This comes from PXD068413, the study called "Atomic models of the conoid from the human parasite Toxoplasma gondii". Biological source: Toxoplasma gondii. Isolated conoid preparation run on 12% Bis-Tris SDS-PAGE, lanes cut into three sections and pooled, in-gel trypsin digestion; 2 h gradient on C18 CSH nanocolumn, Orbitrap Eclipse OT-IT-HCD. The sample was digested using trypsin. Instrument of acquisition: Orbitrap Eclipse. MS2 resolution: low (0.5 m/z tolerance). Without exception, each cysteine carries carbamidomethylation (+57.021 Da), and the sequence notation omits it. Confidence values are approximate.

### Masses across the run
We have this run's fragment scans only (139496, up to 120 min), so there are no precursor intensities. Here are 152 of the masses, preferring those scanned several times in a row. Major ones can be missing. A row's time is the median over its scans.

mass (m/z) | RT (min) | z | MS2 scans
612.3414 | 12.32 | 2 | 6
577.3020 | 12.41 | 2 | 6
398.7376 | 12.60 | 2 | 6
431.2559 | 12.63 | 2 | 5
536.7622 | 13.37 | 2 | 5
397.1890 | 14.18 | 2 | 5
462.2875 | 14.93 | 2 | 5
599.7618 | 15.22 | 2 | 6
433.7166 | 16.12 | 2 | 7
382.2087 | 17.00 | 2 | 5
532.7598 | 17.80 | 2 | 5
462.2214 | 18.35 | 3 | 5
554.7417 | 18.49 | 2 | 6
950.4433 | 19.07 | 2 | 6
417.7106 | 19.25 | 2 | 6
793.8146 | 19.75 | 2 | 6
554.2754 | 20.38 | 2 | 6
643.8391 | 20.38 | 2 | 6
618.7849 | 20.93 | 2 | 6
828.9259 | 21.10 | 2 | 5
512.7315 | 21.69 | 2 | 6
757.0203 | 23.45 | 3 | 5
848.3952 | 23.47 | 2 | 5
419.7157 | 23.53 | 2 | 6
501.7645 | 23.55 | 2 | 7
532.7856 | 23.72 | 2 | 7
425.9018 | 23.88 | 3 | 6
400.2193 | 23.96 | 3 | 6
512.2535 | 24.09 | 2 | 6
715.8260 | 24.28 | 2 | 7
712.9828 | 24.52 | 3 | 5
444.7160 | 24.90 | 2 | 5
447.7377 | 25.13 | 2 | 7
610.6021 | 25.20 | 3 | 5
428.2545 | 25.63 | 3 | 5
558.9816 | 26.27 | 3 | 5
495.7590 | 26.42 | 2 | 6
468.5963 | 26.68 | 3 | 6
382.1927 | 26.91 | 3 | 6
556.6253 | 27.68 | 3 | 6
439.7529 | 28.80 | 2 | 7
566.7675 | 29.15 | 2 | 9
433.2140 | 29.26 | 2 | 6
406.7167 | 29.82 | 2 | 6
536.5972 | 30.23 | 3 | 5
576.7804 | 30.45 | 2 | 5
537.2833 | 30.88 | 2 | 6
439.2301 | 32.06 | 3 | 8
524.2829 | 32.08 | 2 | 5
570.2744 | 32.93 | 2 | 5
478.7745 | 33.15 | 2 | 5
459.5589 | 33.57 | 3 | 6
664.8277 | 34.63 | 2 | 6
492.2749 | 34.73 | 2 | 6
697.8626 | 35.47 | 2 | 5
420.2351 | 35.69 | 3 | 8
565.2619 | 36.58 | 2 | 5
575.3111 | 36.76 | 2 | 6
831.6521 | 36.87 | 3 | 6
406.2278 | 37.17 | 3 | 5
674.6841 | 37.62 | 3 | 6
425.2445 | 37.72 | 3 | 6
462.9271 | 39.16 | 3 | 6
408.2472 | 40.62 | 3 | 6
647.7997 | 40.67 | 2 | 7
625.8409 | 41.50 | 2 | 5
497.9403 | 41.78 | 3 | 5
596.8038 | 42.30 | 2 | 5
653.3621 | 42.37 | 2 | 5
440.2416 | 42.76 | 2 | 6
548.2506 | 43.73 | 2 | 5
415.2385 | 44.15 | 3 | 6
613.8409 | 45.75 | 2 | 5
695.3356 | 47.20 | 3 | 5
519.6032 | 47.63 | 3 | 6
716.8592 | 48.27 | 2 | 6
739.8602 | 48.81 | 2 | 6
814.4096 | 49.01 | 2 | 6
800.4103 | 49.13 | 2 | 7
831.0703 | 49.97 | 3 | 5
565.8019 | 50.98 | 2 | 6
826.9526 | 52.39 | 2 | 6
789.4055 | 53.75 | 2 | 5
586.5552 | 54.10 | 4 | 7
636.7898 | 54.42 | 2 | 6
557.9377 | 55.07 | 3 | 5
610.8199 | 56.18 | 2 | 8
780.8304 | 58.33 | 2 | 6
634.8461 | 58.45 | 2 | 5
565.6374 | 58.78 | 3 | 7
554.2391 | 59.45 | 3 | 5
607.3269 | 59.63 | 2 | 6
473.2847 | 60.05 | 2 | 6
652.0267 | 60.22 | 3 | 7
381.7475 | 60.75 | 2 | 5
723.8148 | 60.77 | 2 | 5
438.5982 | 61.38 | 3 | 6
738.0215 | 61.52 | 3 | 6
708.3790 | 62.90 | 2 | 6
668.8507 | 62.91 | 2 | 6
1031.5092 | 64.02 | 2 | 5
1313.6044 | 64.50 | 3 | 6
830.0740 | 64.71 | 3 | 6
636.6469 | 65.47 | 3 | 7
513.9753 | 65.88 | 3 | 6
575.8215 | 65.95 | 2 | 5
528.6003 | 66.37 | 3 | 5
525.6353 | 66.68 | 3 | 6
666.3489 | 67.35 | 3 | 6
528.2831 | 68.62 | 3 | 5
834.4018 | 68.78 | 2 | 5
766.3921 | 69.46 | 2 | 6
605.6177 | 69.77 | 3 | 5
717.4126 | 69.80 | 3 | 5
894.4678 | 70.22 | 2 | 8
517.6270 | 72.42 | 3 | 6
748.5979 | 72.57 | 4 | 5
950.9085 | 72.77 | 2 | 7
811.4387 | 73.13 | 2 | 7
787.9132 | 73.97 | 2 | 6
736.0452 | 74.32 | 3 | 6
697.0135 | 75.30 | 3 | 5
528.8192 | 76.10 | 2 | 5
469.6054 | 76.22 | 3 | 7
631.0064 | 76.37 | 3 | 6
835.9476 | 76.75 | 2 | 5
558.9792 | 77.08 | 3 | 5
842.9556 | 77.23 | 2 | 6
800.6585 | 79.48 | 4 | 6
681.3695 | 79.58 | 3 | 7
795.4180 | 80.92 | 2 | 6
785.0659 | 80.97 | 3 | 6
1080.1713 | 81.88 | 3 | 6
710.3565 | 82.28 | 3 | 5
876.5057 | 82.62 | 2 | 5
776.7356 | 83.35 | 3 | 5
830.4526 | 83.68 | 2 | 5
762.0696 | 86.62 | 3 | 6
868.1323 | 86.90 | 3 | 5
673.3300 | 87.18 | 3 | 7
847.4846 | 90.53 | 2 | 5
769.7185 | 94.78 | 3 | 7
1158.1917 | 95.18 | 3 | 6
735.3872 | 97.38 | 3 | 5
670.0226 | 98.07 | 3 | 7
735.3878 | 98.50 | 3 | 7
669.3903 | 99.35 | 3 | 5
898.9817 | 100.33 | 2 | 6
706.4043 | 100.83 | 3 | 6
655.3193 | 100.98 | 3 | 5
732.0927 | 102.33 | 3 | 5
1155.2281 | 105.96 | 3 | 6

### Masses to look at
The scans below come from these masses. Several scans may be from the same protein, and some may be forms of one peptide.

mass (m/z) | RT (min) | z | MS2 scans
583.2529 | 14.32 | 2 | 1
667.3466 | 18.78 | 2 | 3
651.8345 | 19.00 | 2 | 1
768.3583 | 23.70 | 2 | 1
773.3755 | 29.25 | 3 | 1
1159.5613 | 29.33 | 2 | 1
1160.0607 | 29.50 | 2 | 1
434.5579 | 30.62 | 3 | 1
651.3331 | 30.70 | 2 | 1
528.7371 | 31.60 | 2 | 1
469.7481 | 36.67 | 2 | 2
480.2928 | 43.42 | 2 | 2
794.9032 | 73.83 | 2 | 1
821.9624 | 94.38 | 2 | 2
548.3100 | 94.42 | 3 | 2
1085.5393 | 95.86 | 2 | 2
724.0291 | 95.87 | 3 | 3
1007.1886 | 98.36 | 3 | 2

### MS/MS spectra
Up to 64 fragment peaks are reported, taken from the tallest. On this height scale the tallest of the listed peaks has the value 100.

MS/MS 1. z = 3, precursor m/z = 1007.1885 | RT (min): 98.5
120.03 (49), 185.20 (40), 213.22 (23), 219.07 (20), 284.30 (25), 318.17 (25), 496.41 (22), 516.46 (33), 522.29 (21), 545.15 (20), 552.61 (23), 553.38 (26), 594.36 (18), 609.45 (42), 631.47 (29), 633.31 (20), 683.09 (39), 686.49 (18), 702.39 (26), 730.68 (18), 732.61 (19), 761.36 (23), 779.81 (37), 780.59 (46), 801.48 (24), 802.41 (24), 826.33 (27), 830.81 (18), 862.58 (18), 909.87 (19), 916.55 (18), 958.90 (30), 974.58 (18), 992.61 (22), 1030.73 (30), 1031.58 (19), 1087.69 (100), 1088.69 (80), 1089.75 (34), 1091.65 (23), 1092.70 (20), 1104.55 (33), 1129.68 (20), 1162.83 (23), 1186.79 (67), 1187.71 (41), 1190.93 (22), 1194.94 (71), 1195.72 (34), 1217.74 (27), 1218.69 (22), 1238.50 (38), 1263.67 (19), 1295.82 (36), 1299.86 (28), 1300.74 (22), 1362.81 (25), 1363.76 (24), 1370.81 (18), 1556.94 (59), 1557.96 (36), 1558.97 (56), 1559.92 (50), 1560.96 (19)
Interpreted peaks: 516.46 (y4), 631.47 (y5 +D), 730.68 (y6 +V), 801.48 (y7 +A), 916.55 (y8 +D), 1030.73 (y9 +N), 1087.69 (y10 +G), 1186.79 (y11 +V), 1299.86 (y12 +L), 1370.81 (y13 +A), 1556.94 (y15 +GE), 958.90 (y18++ +LFV), 1194.94 (y22++), 1238.50 (y23++ +S), 213.22 (b2 +LV), 284.30 (b3 +A), 496.41 (b9++), 1104.55 (b10 +I), 1217.74 (b11 +L), 609.45 (b11++), 683.09 (b12++ +F), 732.61 (b13++ +V), 761.36 (b14++ +G), 974.58 (b9-NH3), 185.20 (a2), 120.03 (imm(F)), 1031.58 (y9 13C), 1187.71 (y11 13C), 1218.69 (b11 13C), 1300.74 (y12 13C), 1557.96 (y15 13C)
Rank 1: LVAM[+15.9949]NSPDM[+15.9949]ILFVGEALVGNDAVDQLKK, probability 99%
Protein: Signal recognition particle receptor alpha subunit (TGME49_280610, A0A125YKT3)

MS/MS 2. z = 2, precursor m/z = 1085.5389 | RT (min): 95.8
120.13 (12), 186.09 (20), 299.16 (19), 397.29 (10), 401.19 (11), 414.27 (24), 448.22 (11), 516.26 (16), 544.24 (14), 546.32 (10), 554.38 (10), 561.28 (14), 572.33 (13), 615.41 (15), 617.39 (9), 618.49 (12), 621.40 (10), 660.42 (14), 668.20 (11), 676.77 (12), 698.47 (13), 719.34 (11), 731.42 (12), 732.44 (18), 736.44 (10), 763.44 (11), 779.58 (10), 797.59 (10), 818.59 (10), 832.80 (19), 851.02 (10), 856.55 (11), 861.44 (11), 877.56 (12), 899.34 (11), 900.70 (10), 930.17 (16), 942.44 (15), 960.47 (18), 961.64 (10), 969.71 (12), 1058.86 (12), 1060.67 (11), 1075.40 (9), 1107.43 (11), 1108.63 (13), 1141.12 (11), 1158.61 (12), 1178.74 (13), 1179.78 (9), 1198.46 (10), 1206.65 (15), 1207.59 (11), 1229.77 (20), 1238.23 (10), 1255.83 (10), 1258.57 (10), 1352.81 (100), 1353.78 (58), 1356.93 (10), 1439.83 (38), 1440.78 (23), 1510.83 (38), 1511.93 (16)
Interpreted peaks: 621.40 (y5), 736.44 (y6 +D), 1158.61 (y10), 1255.83 (y11 +P), 1352.81 (y12 +P), 1439.83 (y13 +S), 1510.83 (y14 +A), 186.09 (b2 +NA), 299.16 (b3 +L), 414.27 (b4 +D), 561.28 (b5 +F), 660.42 (b6 +V), 731.42 (b7 +A), 818.59 (b8 +S), 719.34 (y6-NH3), 397.29 (b4-NH3), 544.24 (b5-NH3), 120.13 (imm(F)), 1353.78 (y12 13C), 1440.78 (y13 13C), 1511.93 (y14 13C)
Rank 1: NALDFVASPPSTSFDEVFVK, probability 99%
Protein: Signal recognition particle receptor alpha subunit (TGME49_280610, A0A125YKT3)

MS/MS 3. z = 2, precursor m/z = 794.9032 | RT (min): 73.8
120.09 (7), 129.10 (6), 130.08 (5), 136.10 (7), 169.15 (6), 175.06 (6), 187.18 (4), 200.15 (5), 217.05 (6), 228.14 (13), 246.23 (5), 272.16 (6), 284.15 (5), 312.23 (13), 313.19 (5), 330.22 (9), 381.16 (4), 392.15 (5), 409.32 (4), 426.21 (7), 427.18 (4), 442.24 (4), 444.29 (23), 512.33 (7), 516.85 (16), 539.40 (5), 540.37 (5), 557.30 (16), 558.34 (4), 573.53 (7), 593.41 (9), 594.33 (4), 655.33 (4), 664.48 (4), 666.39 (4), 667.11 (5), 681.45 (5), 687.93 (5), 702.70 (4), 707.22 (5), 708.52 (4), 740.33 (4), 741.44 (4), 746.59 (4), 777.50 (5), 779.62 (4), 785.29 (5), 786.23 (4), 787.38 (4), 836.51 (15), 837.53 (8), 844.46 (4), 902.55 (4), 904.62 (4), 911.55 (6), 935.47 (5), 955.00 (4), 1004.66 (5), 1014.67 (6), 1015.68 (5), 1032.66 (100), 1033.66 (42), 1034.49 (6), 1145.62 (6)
Interpreted peaks: nothing assigned
Rank 1: not identified

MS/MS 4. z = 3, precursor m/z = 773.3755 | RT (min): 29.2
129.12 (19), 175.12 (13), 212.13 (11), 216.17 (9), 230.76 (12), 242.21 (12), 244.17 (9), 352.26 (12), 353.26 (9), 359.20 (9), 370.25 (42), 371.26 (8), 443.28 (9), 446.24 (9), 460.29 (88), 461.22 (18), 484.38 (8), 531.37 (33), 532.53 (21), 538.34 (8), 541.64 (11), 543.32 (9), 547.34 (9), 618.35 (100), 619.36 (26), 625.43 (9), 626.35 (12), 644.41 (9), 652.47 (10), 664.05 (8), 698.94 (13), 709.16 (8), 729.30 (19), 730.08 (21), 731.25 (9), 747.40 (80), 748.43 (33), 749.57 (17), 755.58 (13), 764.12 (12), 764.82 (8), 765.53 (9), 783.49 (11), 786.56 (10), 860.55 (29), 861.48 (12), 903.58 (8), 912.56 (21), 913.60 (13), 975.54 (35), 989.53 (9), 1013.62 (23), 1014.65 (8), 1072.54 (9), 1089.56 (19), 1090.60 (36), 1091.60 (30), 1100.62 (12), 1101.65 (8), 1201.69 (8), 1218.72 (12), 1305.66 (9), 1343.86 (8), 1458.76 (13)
Interpreted peaks: 175.12 (y1 +R), 460.29 (y4 +PST), 230.76 (y4++), 531.37 (y5 +A), 618.35 (y6 +S), 747.40 (y7 +E), 860.55 (y8 +L), 975.54 (y9 +D), 1090.60 (y10 +D), 1218.72 (y11 +Q), 1305.66 (y12 +S), 242.21 (b2 +KL), 370.25 (b3 +Q), 538.34 (b5 +PA), 625.43 (b6 +S), 783.49 (b8 +GT), 912.56 (b9 +E), 1013.62 (b10 +T), 1100.62 (b11 +S), 1458.76 (b14 +QDD), 730.08 (b14++), 786.56 (b15++ +L), 443.28 (y4-NH3), 644.41 (y12-H2O++), 352.26 (b3-H2O), 765.53 (b8-H2O), 1072.54 (b21++ or y10-H2O), 371.26 (b3 13C), 461.22 (y4 13C), 619.36 (y6 13C), 748.43 (y7 13C), 861.48 (y8 13C), 913.60 (b9 13C), 1014.65 (b10 13C), 1091.60 (y10 13C), 1101.65 (b11 13C)
Rank 1: KLQPASGTETSQDDLESAPSTR, probability 99%
Protein: Uncharacterized protein (TGME49_257370, A0A125YUP8)

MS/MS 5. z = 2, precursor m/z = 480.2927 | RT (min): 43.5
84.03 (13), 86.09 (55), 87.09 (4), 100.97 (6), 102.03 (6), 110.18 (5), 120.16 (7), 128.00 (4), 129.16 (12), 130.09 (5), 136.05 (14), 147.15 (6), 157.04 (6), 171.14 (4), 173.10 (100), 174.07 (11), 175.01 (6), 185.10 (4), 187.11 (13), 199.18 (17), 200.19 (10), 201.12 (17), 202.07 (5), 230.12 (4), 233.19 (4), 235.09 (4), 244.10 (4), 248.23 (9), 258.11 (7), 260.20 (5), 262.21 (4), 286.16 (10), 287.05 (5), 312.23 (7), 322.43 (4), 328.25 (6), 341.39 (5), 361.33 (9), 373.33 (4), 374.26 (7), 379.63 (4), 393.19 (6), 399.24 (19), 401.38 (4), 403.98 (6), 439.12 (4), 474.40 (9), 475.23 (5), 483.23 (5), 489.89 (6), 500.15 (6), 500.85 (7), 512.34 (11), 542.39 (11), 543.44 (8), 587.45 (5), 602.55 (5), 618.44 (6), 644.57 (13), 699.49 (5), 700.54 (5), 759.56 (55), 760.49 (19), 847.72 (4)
Interpreted peaks: 147.15 (y1 +K), 248.23 (y2 +T), 361.33 (y3 +L), 474.40 (y4 +I), 587.45 (y5 +I), 644.57 (y6 +G), 759.56 (y7 +D), 201.12 (b2 +TV), 373.33 (b4 +DG), 129.16 (y1-H2O), 173.10 (a2), 86.09 (imm(L/I)), 760.49 (y7 13C)
Rank 1: TVDGIILTK, probability 99%
Protein: Signal recognition particle receptor alpha subunit (TGME49_280610, A0A125YKT3)

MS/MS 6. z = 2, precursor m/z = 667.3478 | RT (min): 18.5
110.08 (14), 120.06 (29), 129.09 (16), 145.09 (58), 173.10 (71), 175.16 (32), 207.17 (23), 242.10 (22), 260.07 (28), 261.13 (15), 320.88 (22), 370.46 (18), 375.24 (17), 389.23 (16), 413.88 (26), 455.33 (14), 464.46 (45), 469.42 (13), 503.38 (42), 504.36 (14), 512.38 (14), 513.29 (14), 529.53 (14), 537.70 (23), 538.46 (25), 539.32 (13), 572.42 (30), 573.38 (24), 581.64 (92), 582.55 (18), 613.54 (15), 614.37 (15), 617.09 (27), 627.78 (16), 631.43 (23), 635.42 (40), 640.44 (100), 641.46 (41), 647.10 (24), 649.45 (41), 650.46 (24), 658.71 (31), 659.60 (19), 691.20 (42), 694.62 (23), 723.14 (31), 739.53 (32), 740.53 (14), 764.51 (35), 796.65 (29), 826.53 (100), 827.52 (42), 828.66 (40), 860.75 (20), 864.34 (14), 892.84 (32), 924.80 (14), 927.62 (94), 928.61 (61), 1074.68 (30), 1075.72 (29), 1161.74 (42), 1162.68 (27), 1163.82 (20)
Interpreted peaks: 175.16 (y1 +R), 375.24 (y3 +TV), 503.38 (y4 +Q), 640.44 (y5 +H), 739.53 (y6 +V), 370.46 (y6++), 826.53 (y7 +S), 413.88 (y7++), 927.62 (y8 +T), 464.46 (y8++), 1074.68 (y9 +F), 1161.74 (y10 +S), 581.64 (y10++), 617.09 (y11++ +A), 173.10 (b2 +TA), 260.07 (b3 +S), 242.10 (b3-H2O), 389.23 (b4-H2O), 145.09 (a2), 658.71 (precursor-H2O++), 110.08 (imm(H)), 120.06 (imm(F)), 504.36 (y4 13C), 641.46 (y5 13C), 740.53 (y6 13C), 827.52 (y7 13C), 928.61 (y8 13C), 1162.68 (y10 13C)
Rank 1: TASFTSVHQTVR, probability 99%
Protein: Signal recognition particle receptor alpha subunit (TGME49_280610, A0A125YKT3)

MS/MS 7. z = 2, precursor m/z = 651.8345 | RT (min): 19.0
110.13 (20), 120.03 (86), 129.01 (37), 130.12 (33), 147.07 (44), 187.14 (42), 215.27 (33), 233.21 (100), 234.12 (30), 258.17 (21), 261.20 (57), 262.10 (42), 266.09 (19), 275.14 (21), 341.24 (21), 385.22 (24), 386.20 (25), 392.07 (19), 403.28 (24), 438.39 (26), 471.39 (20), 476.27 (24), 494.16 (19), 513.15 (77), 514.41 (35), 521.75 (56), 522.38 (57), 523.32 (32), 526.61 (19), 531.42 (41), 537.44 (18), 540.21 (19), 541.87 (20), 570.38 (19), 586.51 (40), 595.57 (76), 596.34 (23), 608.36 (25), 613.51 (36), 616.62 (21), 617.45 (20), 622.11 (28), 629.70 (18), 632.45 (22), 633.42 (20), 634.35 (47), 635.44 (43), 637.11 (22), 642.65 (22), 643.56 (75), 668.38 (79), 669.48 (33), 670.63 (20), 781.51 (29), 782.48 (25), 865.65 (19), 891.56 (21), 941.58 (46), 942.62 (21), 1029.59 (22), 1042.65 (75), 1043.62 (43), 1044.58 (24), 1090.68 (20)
Interpreted peaks: 147.07 (y1 +K), 275.14 (y2 +Q), 403.28 (y3 +Q), 531.42 (y4 +Q), 668.38 (y5 +H), 781.51 (y6 +L), 941.58 (y7 +C), 471.39 (y7++), 1042.65 (y8 +T), 595.57 (y9++ +F), 261.20 (b2 +LF), 522.38 (b4 +TC), 258.17 (y2-NH3), 233.21 (a2), 110.13 (imm(H)), 120.03 (imm(F)), 669.48 (y5 13C), 942.62 (y7 13C), 1043.62 (y8 13C)
Rank 1: LFTCLHQQQK, probability 99%
Protein: Signal recognition particle receptor alpha subunit (TGME49_280610, A0A125YKT3)

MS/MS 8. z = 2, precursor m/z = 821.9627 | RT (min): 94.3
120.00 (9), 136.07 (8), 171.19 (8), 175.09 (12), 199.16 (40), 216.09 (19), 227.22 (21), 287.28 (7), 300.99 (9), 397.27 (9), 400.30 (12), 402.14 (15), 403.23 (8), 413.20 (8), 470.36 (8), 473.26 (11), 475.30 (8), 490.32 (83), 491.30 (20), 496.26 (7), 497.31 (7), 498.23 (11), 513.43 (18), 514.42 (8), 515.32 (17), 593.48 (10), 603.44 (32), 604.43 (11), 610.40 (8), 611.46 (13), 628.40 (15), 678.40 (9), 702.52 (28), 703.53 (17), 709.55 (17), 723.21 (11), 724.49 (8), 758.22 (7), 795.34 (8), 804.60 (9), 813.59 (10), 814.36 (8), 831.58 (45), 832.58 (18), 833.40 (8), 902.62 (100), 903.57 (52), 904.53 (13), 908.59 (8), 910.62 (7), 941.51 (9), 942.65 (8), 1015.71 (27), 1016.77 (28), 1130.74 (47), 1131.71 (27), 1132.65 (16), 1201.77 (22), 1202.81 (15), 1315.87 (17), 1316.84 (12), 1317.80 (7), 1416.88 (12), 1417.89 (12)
Interpreted peaks: 175.09 (y1 +R), 490.32 (y4 +PAF), 603.44 (y5 +L), 702.52 (y6 +V), 831.58 (y7 +E), 902.62 (y8 +A), 1015.71 (y9 +I), 1130.74 (y10 +D), 1201.77 (y11 +A), 1315.87 (y12 +N), 1416.88 (y13 +T), 227.22 (b2 +LL), 513.43 (b5 +TNA), 628.40 (b6 +D), 941.51 (b9 +IAE), 473.26 (y4-NH3), 496.26 (b5-NH3), 610.40 (b6-H2O), 611.46 (b6-NH3), 724.49 (b7-NH3), 199.16 (a2), 491.30 (y4 13C), 514.42 (b5 13C), 604.43 (y5 13C), 703.53 (y6 13C), 832.58 (y7 13C), 903.57 (y8 13C), 1131.71 (y10 13C), 1202.81 (y11 13C), 1316.84 (y12 13C), 1417.89 (y13 13C)
Rank 1: LLTNADIAEVLPAFR, probability 99%
Protein: Signal recognition particle receptor alpha subunit (TGME49_280610, A0A125YKT3)

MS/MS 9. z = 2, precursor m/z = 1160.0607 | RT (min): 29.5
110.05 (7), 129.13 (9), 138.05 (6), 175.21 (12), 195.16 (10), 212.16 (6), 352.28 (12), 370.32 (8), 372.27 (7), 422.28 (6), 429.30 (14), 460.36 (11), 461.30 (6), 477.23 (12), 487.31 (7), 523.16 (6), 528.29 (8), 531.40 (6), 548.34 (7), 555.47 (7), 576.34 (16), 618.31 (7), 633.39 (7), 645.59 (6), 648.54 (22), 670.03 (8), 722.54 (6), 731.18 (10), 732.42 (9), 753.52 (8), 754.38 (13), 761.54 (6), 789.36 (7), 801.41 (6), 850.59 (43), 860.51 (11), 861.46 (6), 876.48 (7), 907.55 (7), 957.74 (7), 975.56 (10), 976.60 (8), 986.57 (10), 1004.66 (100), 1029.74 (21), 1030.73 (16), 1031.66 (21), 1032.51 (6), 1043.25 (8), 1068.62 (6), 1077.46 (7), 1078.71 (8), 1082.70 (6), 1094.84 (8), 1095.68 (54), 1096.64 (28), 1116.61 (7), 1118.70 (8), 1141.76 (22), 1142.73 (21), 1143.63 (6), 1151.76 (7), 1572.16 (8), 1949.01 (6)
Interpreted peaks: 175.21 (y1 +R), 460.36 (y4 +PST), 531.40 (y5 +A), 618.31 (y6 +S), 860.51 (y8 +LE), 975.56 (y9 +D), 1949.01 (y19), 1095.68 (y21++ +LQ), 370.32 (b3 +KLQ), 352.28 (b3-H2O), 1082.70 (b11-H2O), 861.46 (y8 13C), 976.60 (y9 13C)
Rank 1: KLQPASGTETSQDDLESAPSTR isolated at M+1, probability 90%
Protein: Uncharacterized protein (TGME49_257370, A0A125YUP8)

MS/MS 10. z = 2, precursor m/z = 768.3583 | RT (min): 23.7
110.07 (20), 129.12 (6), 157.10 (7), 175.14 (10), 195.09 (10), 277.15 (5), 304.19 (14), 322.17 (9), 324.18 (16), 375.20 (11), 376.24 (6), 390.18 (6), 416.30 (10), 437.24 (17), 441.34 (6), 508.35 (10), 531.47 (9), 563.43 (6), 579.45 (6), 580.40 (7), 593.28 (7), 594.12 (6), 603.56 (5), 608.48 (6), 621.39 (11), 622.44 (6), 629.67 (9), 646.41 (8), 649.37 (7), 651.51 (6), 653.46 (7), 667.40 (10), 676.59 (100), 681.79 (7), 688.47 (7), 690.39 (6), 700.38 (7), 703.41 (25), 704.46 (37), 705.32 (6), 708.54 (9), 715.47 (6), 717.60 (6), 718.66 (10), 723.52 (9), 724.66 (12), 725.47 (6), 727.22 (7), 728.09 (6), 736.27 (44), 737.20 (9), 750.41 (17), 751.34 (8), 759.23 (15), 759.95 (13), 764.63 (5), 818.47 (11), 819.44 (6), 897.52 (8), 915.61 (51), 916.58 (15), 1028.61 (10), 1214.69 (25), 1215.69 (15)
Interpreted peaks: 175.14 (y1 +R), 416.30 (y4 +AVA), 531.47 (y5 +D), 646.41 (y6 +D), 703.41 (y7 +G), 818.47 (y8 +N[+0.9840]), 915.61 (y9 +P), 1028.61 (y10 +L), 579.45 (y11++ +E), 1214.69 (y12 +G), 676.59 (y13++ +H), 322.17 (b3 +SPH), 508.35 (b5 +GE), 621.39 (b6 +L), 897.52 (y9-H2O), 667.40 (y13-H2O++), 304.19 (b3-H2O), 700.38 (b7-H2O), 690.39 (a7), 110.07 (imm(H)), 622.44 (b6 13C), 819.44 (y8 13C), 916.58 (y9 13C), 1215.69 (y12 13C)
Rank 1: SPHGELPN[+0.9840]GDDAVAR, probability 98%
Protein: Signal recognition particle receptor alpha subunit (TGME49_280610, A0A125YKT3)

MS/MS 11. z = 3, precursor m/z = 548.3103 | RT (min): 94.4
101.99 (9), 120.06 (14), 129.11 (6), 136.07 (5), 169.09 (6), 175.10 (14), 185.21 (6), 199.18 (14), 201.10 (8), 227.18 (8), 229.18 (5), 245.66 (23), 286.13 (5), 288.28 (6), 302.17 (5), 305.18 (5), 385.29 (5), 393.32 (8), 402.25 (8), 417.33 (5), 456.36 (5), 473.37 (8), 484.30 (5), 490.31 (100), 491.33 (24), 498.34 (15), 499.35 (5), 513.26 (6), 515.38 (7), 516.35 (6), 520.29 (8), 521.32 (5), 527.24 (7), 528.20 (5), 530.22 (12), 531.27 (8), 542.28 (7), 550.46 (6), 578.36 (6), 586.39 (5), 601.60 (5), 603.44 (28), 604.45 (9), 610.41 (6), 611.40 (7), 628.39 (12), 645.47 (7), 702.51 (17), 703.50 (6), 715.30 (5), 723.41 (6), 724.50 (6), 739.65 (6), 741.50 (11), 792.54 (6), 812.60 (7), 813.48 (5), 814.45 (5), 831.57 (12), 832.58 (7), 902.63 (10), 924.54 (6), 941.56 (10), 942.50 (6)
The same neutral mass as scan 8, in a different charge state and at about the same time. Recurring here: scan 8's b6, b9, y1, y4, y5, y6, y7 and y8.
Interpreted peaks: 175.10 (y1 +R), 393.32 (y3 +AF), 490.31 (y4 +P), 245.66 (y4++), 603.44 (y5 +L), 702.51 (y6 +V), 831.57 (y7 +E), 902.63 (y8 +A), 601.60 (y11++ +ADI), 227.18 (b2 +LL), 628.39 (b6), 741.50 (b7 +I), 812.60 (b8 +A), 941.56 (b9 +E), 473.37 (y4-NH3), 586.39 (y5-NH3), 610.41 (b6-H2O), 611.40 (b6-NH3), 924.54 (b9-NH3), 199.18 (a2), 120.06 (imm(F)), 491.33 (y4 13C), 604.45 (y5 13C), 703.50 (y6 13C), 832.58 (y7 13C), 942.50 (b9 13C)
Rank 1: LLTNADIAEVLPAFR, probability 99%
Protein: Signal recognition particle receptor alpha subunit (TGME49_280610, A0A125YKT3)

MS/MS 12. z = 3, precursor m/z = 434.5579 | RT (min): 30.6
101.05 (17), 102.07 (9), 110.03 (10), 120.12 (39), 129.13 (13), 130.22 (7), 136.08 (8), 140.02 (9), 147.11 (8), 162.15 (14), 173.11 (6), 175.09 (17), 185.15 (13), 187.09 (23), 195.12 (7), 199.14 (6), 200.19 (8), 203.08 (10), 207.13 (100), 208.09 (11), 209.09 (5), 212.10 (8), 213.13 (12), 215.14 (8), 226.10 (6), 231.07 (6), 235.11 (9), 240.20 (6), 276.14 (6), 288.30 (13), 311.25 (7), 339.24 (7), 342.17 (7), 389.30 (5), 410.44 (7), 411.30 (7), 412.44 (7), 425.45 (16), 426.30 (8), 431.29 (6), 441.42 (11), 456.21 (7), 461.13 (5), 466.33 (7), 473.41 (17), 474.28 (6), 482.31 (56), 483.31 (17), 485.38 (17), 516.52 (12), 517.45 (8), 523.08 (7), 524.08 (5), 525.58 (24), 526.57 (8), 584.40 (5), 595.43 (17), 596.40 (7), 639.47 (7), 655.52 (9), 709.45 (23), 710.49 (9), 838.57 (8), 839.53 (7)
Interpreted peaks: 175.09 (y1 +R), 425.45 (y3 +HL), 213.13 (y3++), 482.31 (y4 +G), 595.43 (y5 +I), 709.45 (y6 +N), 838.57 (y7 +E), 235.11 (b2 +SF), 207.13 (a2), 288.30 (y2 or b5-H2O++), 110.03 (imm(H)), 120.12 (imm(F)), 483.31 (y4 13C), 596.40 (y5 13C), 710.49 (y6 13C)
Rank 1: SFQTENIGHLR, probability 99%
Protein: Uncharacterized protein (TGME49_257370, A0A125YUP8)

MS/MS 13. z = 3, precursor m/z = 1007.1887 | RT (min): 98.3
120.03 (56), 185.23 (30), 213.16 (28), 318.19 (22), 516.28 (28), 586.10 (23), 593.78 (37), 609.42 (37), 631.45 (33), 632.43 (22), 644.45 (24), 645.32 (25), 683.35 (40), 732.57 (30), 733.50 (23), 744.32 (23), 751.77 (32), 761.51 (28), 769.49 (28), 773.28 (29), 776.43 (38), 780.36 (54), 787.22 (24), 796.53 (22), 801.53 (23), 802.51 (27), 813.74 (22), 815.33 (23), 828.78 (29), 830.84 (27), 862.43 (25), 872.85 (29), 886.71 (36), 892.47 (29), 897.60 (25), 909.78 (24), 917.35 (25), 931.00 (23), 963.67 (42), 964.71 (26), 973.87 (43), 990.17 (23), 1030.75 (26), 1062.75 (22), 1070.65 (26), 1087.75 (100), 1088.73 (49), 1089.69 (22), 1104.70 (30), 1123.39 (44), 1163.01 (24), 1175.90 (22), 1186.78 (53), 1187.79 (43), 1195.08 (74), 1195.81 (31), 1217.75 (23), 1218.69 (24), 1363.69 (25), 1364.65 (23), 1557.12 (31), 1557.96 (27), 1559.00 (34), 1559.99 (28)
The same precursor as scan 1 and at about the same time. The peaks in common include scan 1's b11++, b13++, y5, y7, y9, y10, y11 and y15.
Interpreted peaks: 631.45 (y5), 801.53 (y7 +AV), 1030.75 (y9 +ND), 1087.75 (y10 +G), 1186.78 (y11 +V), 1557.12 (y15), 828.78 (y16++ +V), 213.16 (b2 +LV), 1104.70 (b10), 1217.75 (b11 +L), 609.42 (b11++), 732.57 (b13++ +FV), 1070.65 (y10-NH3), 185.23 (a2), 1195.08 (y22++ or b23++), 120.03 (imm(F)), 1187.79 (y11 13C), 1557.96 (y15 13C)
Rank 1: LVAM[+15.9949]NSPDM[+15.9949]ILFVGEALVGNDAVDQLKK, probability 90%
Protein: Signal recognition particle receptor alpha subunit (TGME49_280610, A0A125YKT3)

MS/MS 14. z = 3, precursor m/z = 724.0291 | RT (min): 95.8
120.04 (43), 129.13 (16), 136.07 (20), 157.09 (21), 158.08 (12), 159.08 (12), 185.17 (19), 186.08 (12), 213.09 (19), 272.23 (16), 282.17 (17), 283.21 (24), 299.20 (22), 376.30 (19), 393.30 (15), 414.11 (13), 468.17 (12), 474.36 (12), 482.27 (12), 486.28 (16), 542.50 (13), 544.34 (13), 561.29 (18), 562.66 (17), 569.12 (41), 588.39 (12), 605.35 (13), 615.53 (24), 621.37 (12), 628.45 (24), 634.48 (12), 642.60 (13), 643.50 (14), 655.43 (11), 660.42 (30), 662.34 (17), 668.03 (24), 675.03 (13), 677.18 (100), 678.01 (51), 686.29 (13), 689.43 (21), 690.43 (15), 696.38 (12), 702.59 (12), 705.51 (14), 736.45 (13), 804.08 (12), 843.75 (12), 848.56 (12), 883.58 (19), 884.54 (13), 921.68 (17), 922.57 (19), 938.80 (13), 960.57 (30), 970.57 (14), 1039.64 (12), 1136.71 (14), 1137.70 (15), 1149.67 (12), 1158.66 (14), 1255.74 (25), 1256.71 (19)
Same neutral mass as scan 2, in a different charge state and at about the same time. Recurring here: scan 2's b3, b5, b6, y5, y6, y10 and y11.
Interpreted peaks: 393.30 (y3 +FVK), 621.37 (y5 +EV), 736.45 (y6 +D), 883.58 (y7 +F), 970.57 (y8 +S), 1158.66 (y10 +ST), 1255.74 (y11 +P), 628.45 (y11++), 677.18 (y12++ +P), 299.20 (b3 +NAL), 561.29 (b5 +DF), 660.42 (b6 +V), 129.13 (y1-H2O), 376.30 (y3-NH3), 474.36 (y4-H2O), 668.03 (y12-H2O++), 544.34 (b5-NH3), 120.04 (imm(F)), 884.54 (y7 13C), 1256.71 (y11 13C)
Rank 1: NALDFVASPPSTSFDEVFVK, probability 99%
Protein: Signal recognition particle receptor alpha subunit (TGME49_280610, A0A125YKT3)

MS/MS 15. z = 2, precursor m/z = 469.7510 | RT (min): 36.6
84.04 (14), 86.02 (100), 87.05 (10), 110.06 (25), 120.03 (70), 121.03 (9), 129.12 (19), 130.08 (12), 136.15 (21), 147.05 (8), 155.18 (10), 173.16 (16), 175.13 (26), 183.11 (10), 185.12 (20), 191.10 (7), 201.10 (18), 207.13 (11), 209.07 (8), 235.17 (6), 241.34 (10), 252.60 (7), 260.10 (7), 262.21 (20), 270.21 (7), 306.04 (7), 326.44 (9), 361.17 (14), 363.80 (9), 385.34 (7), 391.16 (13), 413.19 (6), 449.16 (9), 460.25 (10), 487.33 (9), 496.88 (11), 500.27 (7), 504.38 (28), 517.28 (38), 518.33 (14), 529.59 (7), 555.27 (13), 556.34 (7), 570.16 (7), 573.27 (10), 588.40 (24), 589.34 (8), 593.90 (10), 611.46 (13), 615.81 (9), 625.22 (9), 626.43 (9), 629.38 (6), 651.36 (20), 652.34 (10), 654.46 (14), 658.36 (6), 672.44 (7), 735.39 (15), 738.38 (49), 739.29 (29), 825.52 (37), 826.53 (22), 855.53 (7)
Interpreted peaks: 175.13 (y1 +R), 262.21 (y2 +S), 391.16 (y3 +E), 504.38 (y4 +L), 252.60 (y4++), 651.36 (y5 +F), 738.38 (y6 +S), 825.52 (y7 +S), 413.19 (y7++), 201.10 (b2 +LS), 183.11 (b2-H2O), 270.21 (b3-H2O), 173.16 (a2), 260.10 (a3), 120.03 (imm(F)), 652.34 (y5 13C), 739.29 (y6 13C), 826.53 (y7 13C)
Rank 1: LSSFLESR, probability 99%
Protein: Uncharacterized protein (TGME49_257370, A0A125YUP8)

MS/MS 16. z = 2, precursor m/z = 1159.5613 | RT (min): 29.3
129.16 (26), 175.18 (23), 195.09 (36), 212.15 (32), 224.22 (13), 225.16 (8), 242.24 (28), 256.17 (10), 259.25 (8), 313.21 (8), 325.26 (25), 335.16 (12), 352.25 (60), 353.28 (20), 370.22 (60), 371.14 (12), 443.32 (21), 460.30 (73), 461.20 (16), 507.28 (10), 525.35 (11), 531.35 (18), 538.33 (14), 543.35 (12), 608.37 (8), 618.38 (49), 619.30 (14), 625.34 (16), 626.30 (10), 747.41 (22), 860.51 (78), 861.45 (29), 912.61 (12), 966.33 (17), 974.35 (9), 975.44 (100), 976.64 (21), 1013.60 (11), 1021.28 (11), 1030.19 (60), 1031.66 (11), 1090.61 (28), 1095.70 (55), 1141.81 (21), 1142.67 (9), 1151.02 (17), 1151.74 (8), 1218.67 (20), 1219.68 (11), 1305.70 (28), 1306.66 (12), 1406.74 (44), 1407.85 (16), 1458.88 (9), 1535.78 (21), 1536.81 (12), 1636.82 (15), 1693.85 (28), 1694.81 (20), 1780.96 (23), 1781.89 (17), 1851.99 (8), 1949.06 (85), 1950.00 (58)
Same neutral mass as scan 4, at another charge and at about the same time. Shared peaks include that scan's y5, y6, y7, y8, y9, y10, y11 and y12.
Interpreted peaks: 175.18 (y1 +R), 460.30 (y4 +PST), 531.35 (y5 +A), 618.38 (y6 +S), 747.41 (y7 +E), 860.51 (y8 +L), 975.44 (y9 +D), 1090.61 (y10 +D), 1218.67 (y11 +Q), 1305.70 (y12 +S), 1406.74 (y13 +T), 1535.78 (y14 +E), 1636.82 (y15 +T), 1693.85 (y16 +G), 1780.96 (y17 +S), 1851.99 (y18 +A), 1949.06 (y19 +P), 1095.70 (y21++ +LQ), 242.24 (b2 +KL), 370.22 (b3 +Q), 538.33 (b5 +PA), 625.34 (b6 +S), 912.61 (b9 +GTE), 1013.60 (b10 +T), 1458.88 (b14), 259.25 (y2-NH3), 443.32 (y4-NH3), 1030.19 (y20-H2O++), 224.22 (b2-H2O), 352.25 (b3-H2O), 608.37 (b6-NH3), 371.14 (b3 13C), 461.20 (y4 13C), 619.30 (y6 13C), 861.45 (y8 13C), 1219.68 (y11 13C), 1306.66 (y12 13C), 1407.85 (y13 13C), 1536.81 (y14 13C), 1694.81 (y16 13C), 1781.89 (y17 13C), 1950.00 (y19 13C)
Rank 1: KLQPASGTETSQDDLESAPSTR, probability 99%
Protein: Uncharacterized protein (TGME49_257370, A0A125YUP8)

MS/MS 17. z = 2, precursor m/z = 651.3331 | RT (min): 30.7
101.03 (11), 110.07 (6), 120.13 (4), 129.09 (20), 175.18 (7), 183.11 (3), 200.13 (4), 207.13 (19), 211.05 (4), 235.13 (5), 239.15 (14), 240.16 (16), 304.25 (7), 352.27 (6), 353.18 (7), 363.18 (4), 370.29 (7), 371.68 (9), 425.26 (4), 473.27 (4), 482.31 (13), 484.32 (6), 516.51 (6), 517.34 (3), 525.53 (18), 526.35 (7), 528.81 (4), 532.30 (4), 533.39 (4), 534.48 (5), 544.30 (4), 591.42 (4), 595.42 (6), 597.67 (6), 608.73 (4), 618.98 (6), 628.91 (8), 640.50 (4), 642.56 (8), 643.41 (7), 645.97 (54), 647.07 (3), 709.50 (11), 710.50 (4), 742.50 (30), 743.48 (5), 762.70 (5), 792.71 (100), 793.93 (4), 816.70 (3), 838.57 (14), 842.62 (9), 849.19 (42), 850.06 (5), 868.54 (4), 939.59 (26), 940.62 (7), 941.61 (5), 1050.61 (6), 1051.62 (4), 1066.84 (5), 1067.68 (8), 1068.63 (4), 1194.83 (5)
Same neutral mass as scan 12, in a different charge state and at about the same time. Shared peaks include that scan's b2, y1, y3, y4, y5, y6 and y7.
Interpreted peaks: 175.18 (y1 +R), 425.26 (y3 +HL), 482.31 (y4 +G), 595.42 (y5 +I), 709.50 (y6 +N), 838.57 (y7 +E), 939.59 (y8 +T), 1067.68 (y9 +Q), 534.48 (y9++), 235.13 (b2 +SF), 363.18 (b3 +Q), 1050.61 (y9-NH3), 525.53 (y9-H2O++), 207.13 (a2), 642.56 (precursor-H2O++), 110.07 (imm(H)), 120.13 (imm(F)), 710.50 (y6 13C), 940.62 (y8 13C), 1051.62 (y9-NH3 13C), 1068.63 (y9 13C)
Rank 1: SFQTENIGHLR, probability 99%
Protein: Uncharacterized protein (TGME49_257370, A0A125YUP8)

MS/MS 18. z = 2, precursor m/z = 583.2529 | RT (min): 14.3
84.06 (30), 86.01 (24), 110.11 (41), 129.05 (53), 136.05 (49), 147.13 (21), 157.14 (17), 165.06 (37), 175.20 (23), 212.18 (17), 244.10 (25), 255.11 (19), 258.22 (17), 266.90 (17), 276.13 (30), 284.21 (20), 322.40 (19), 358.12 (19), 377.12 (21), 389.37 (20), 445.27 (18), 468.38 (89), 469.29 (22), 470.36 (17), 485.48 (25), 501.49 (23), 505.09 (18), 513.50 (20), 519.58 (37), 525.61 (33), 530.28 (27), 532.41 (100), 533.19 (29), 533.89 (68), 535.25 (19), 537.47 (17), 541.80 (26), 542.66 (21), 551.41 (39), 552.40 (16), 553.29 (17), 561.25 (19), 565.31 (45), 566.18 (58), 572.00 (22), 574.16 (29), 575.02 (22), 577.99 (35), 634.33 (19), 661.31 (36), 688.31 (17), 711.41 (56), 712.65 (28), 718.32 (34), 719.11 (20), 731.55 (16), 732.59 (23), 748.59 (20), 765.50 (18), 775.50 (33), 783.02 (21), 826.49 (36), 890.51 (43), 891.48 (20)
Interpreted peaks: 175.20 (y1 +R), 532.41 (y4 +PLM[+15.9949]), 266.90 (y4++), 661.31 (y5 +E), 775.50 (y6 +N), 890.51 (y7 +D), 276.13 (b2 +M[+15.9949]Q), 634.33 (b5 +DNE), 157.14 (y1-H2O), 258.22 (b2-H2O), 891.48 (y7 13C)
Rank 1: M[+15.9949]QDNEPLM[+15.9949]R, probability 99%
Protein: Signal recognition particle receptor alpha subunit (TGME49_280610, A0A125YKT3)

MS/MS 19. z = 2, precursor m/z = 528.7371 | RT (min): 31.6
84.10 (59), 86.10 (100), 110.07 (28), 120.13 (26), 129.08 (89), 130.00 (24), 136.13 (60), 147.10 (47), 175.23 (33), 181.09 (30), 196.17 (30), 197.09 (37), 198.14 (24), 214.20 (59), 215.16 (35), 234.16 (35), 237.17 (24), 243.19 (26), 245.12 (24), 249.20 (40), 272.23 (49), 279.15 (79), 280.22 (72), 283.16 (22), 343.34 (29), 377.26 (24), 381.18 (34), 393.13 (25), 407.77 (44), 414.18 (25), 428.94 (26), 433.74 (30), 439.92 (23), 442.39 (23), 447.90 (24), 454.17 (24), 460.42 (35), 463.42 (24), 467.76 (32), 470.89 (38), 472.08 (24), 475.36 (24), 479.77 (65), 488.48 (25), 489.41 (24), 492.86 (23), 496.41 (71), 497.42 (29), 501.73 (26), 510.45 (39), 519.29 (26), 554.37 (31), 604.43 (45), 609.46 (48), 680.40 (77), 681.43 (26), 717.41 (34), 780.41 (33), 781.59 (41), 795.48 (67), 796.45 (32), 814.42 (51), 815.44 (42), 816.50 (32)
Interpreted peaks: 147.10 (y1 +K), 381.18 (y3 +FS), 496.41 (y4 +D), 609.46 (y5 +L), 680.40 (y6 +A), 795.48 (y7 +D), 377.26 (b3 +NM[+15.9949]D), 129.08 (y1-H2O), 245.12 (b2-NH3), 234.16 (y2 or a2), 86.10 (imm(L/I)), 120.13 (imm(F)), 497.42 (y4 13C), 681.43 (y6 13C), 796.45 (y7 13C)
Rank 1: NM[+15.9949]DALDFSK, probability 99%
Protein: Signal recognition particle receptor alpha subunit (TGME49_280610, A0A125YKT3)

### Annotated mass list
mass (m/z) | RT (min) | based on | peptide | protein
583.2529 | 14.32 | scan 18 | M[+15.9949]QDNEPLM[+15.9949]R | Signal recognition particle receptor alpha subunit (A0A125YKT3)
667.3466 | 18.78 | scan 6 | TASFTSVHQTVR | Signal recognition particle receptor alpha subunit (A0A125YKT3)
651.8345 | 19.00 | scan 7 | LFTCLHQQQK | Signal recognition particle receptor alpha subunit (A0A125YKT3)
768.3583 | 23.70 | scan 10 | SPHGELPN[+0.9840]GDDAVAR | Signal recognition particle receptor alpha subunit (A0A125YKT3)
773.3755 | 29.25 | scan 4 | KLQPASGTETSQDDLESAPSTR | Uncharacterized protein (A0A125YUP8)
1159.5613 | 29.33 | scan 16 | KLQPASGTETSQDDLESAPSTR | Uncharacterized protein (A0A125YUP8)
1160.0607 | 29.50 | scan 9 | KLQPASGTETSQDDLESAPSTR isolated at M+1 | Uncharacterized protein (A0A125YUP8)
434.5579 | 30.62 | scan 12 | SFQTENIGHLR | Uncharacterized protein (A0A125YUP8)
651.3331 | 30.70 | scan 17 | SFQTENIGHLR | Uncharacterized protein (A0A125YUP8)
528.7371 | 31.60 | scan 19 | NM[+15.9949]DALDFSK | Signal recognition particle receptor alpha subunit (A0A125YKT3)
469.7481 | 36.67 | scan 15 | LSSFLESR | Uncharacterized protein (A0A125YUP8)
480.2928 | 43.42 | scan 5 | TVDGIILTK | Signal recognition particle receptor alpha subunit (A0A125YKT3)
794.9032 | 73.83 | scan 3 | unknown | -
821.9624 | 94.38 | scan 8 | LLTNADIAEVLPAFR | Signal recognition particle receptor alpha subunit (A0A125YKT3)
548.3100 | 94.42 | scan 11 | LLTNADIAEVLPAFR | Signal recognition particle receptor alpha subunit (A0A125YKT3)
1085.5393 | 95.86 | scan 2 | NALDFVASPPSTSFDEVFVK | Signal recognition particle receptor alpha subunit (A0A125YKT3)
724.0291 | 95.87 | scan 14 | NALDFVASPPSTSFDEVFVK | Signal recognition particle receptor alpha subunit (A0A125YKT3)
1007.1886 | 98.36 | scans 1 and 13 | LVAM[+15.9949]NSPDM[+15.9949]ILFVGEALVGNDAVDQLKK | Signal recognition particle receptor alpha subunit (A0A125YKT3)

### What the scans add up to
- Scans 1, 2, 5, 6, 7, 8, 10, 11, 13, 14, 18 and 19: 9 peptides of Signal recognition particle receptor alpha subunit (TGME49_280610, A0A125YKT3). These scans cover residues 97-126, 185-193, 195-209, 261-275, 304-315, 442-450, 455-482 and 500-508 of its 556 residues.
- Scans 4, 9, 12, 15, 16 and 17: 3 peptides of Uncharacterized protein (TGME49_257370, A0A125YUP8). These scans cover residues 821-831, 846-853 and 1016-1037 of its 1116 residues.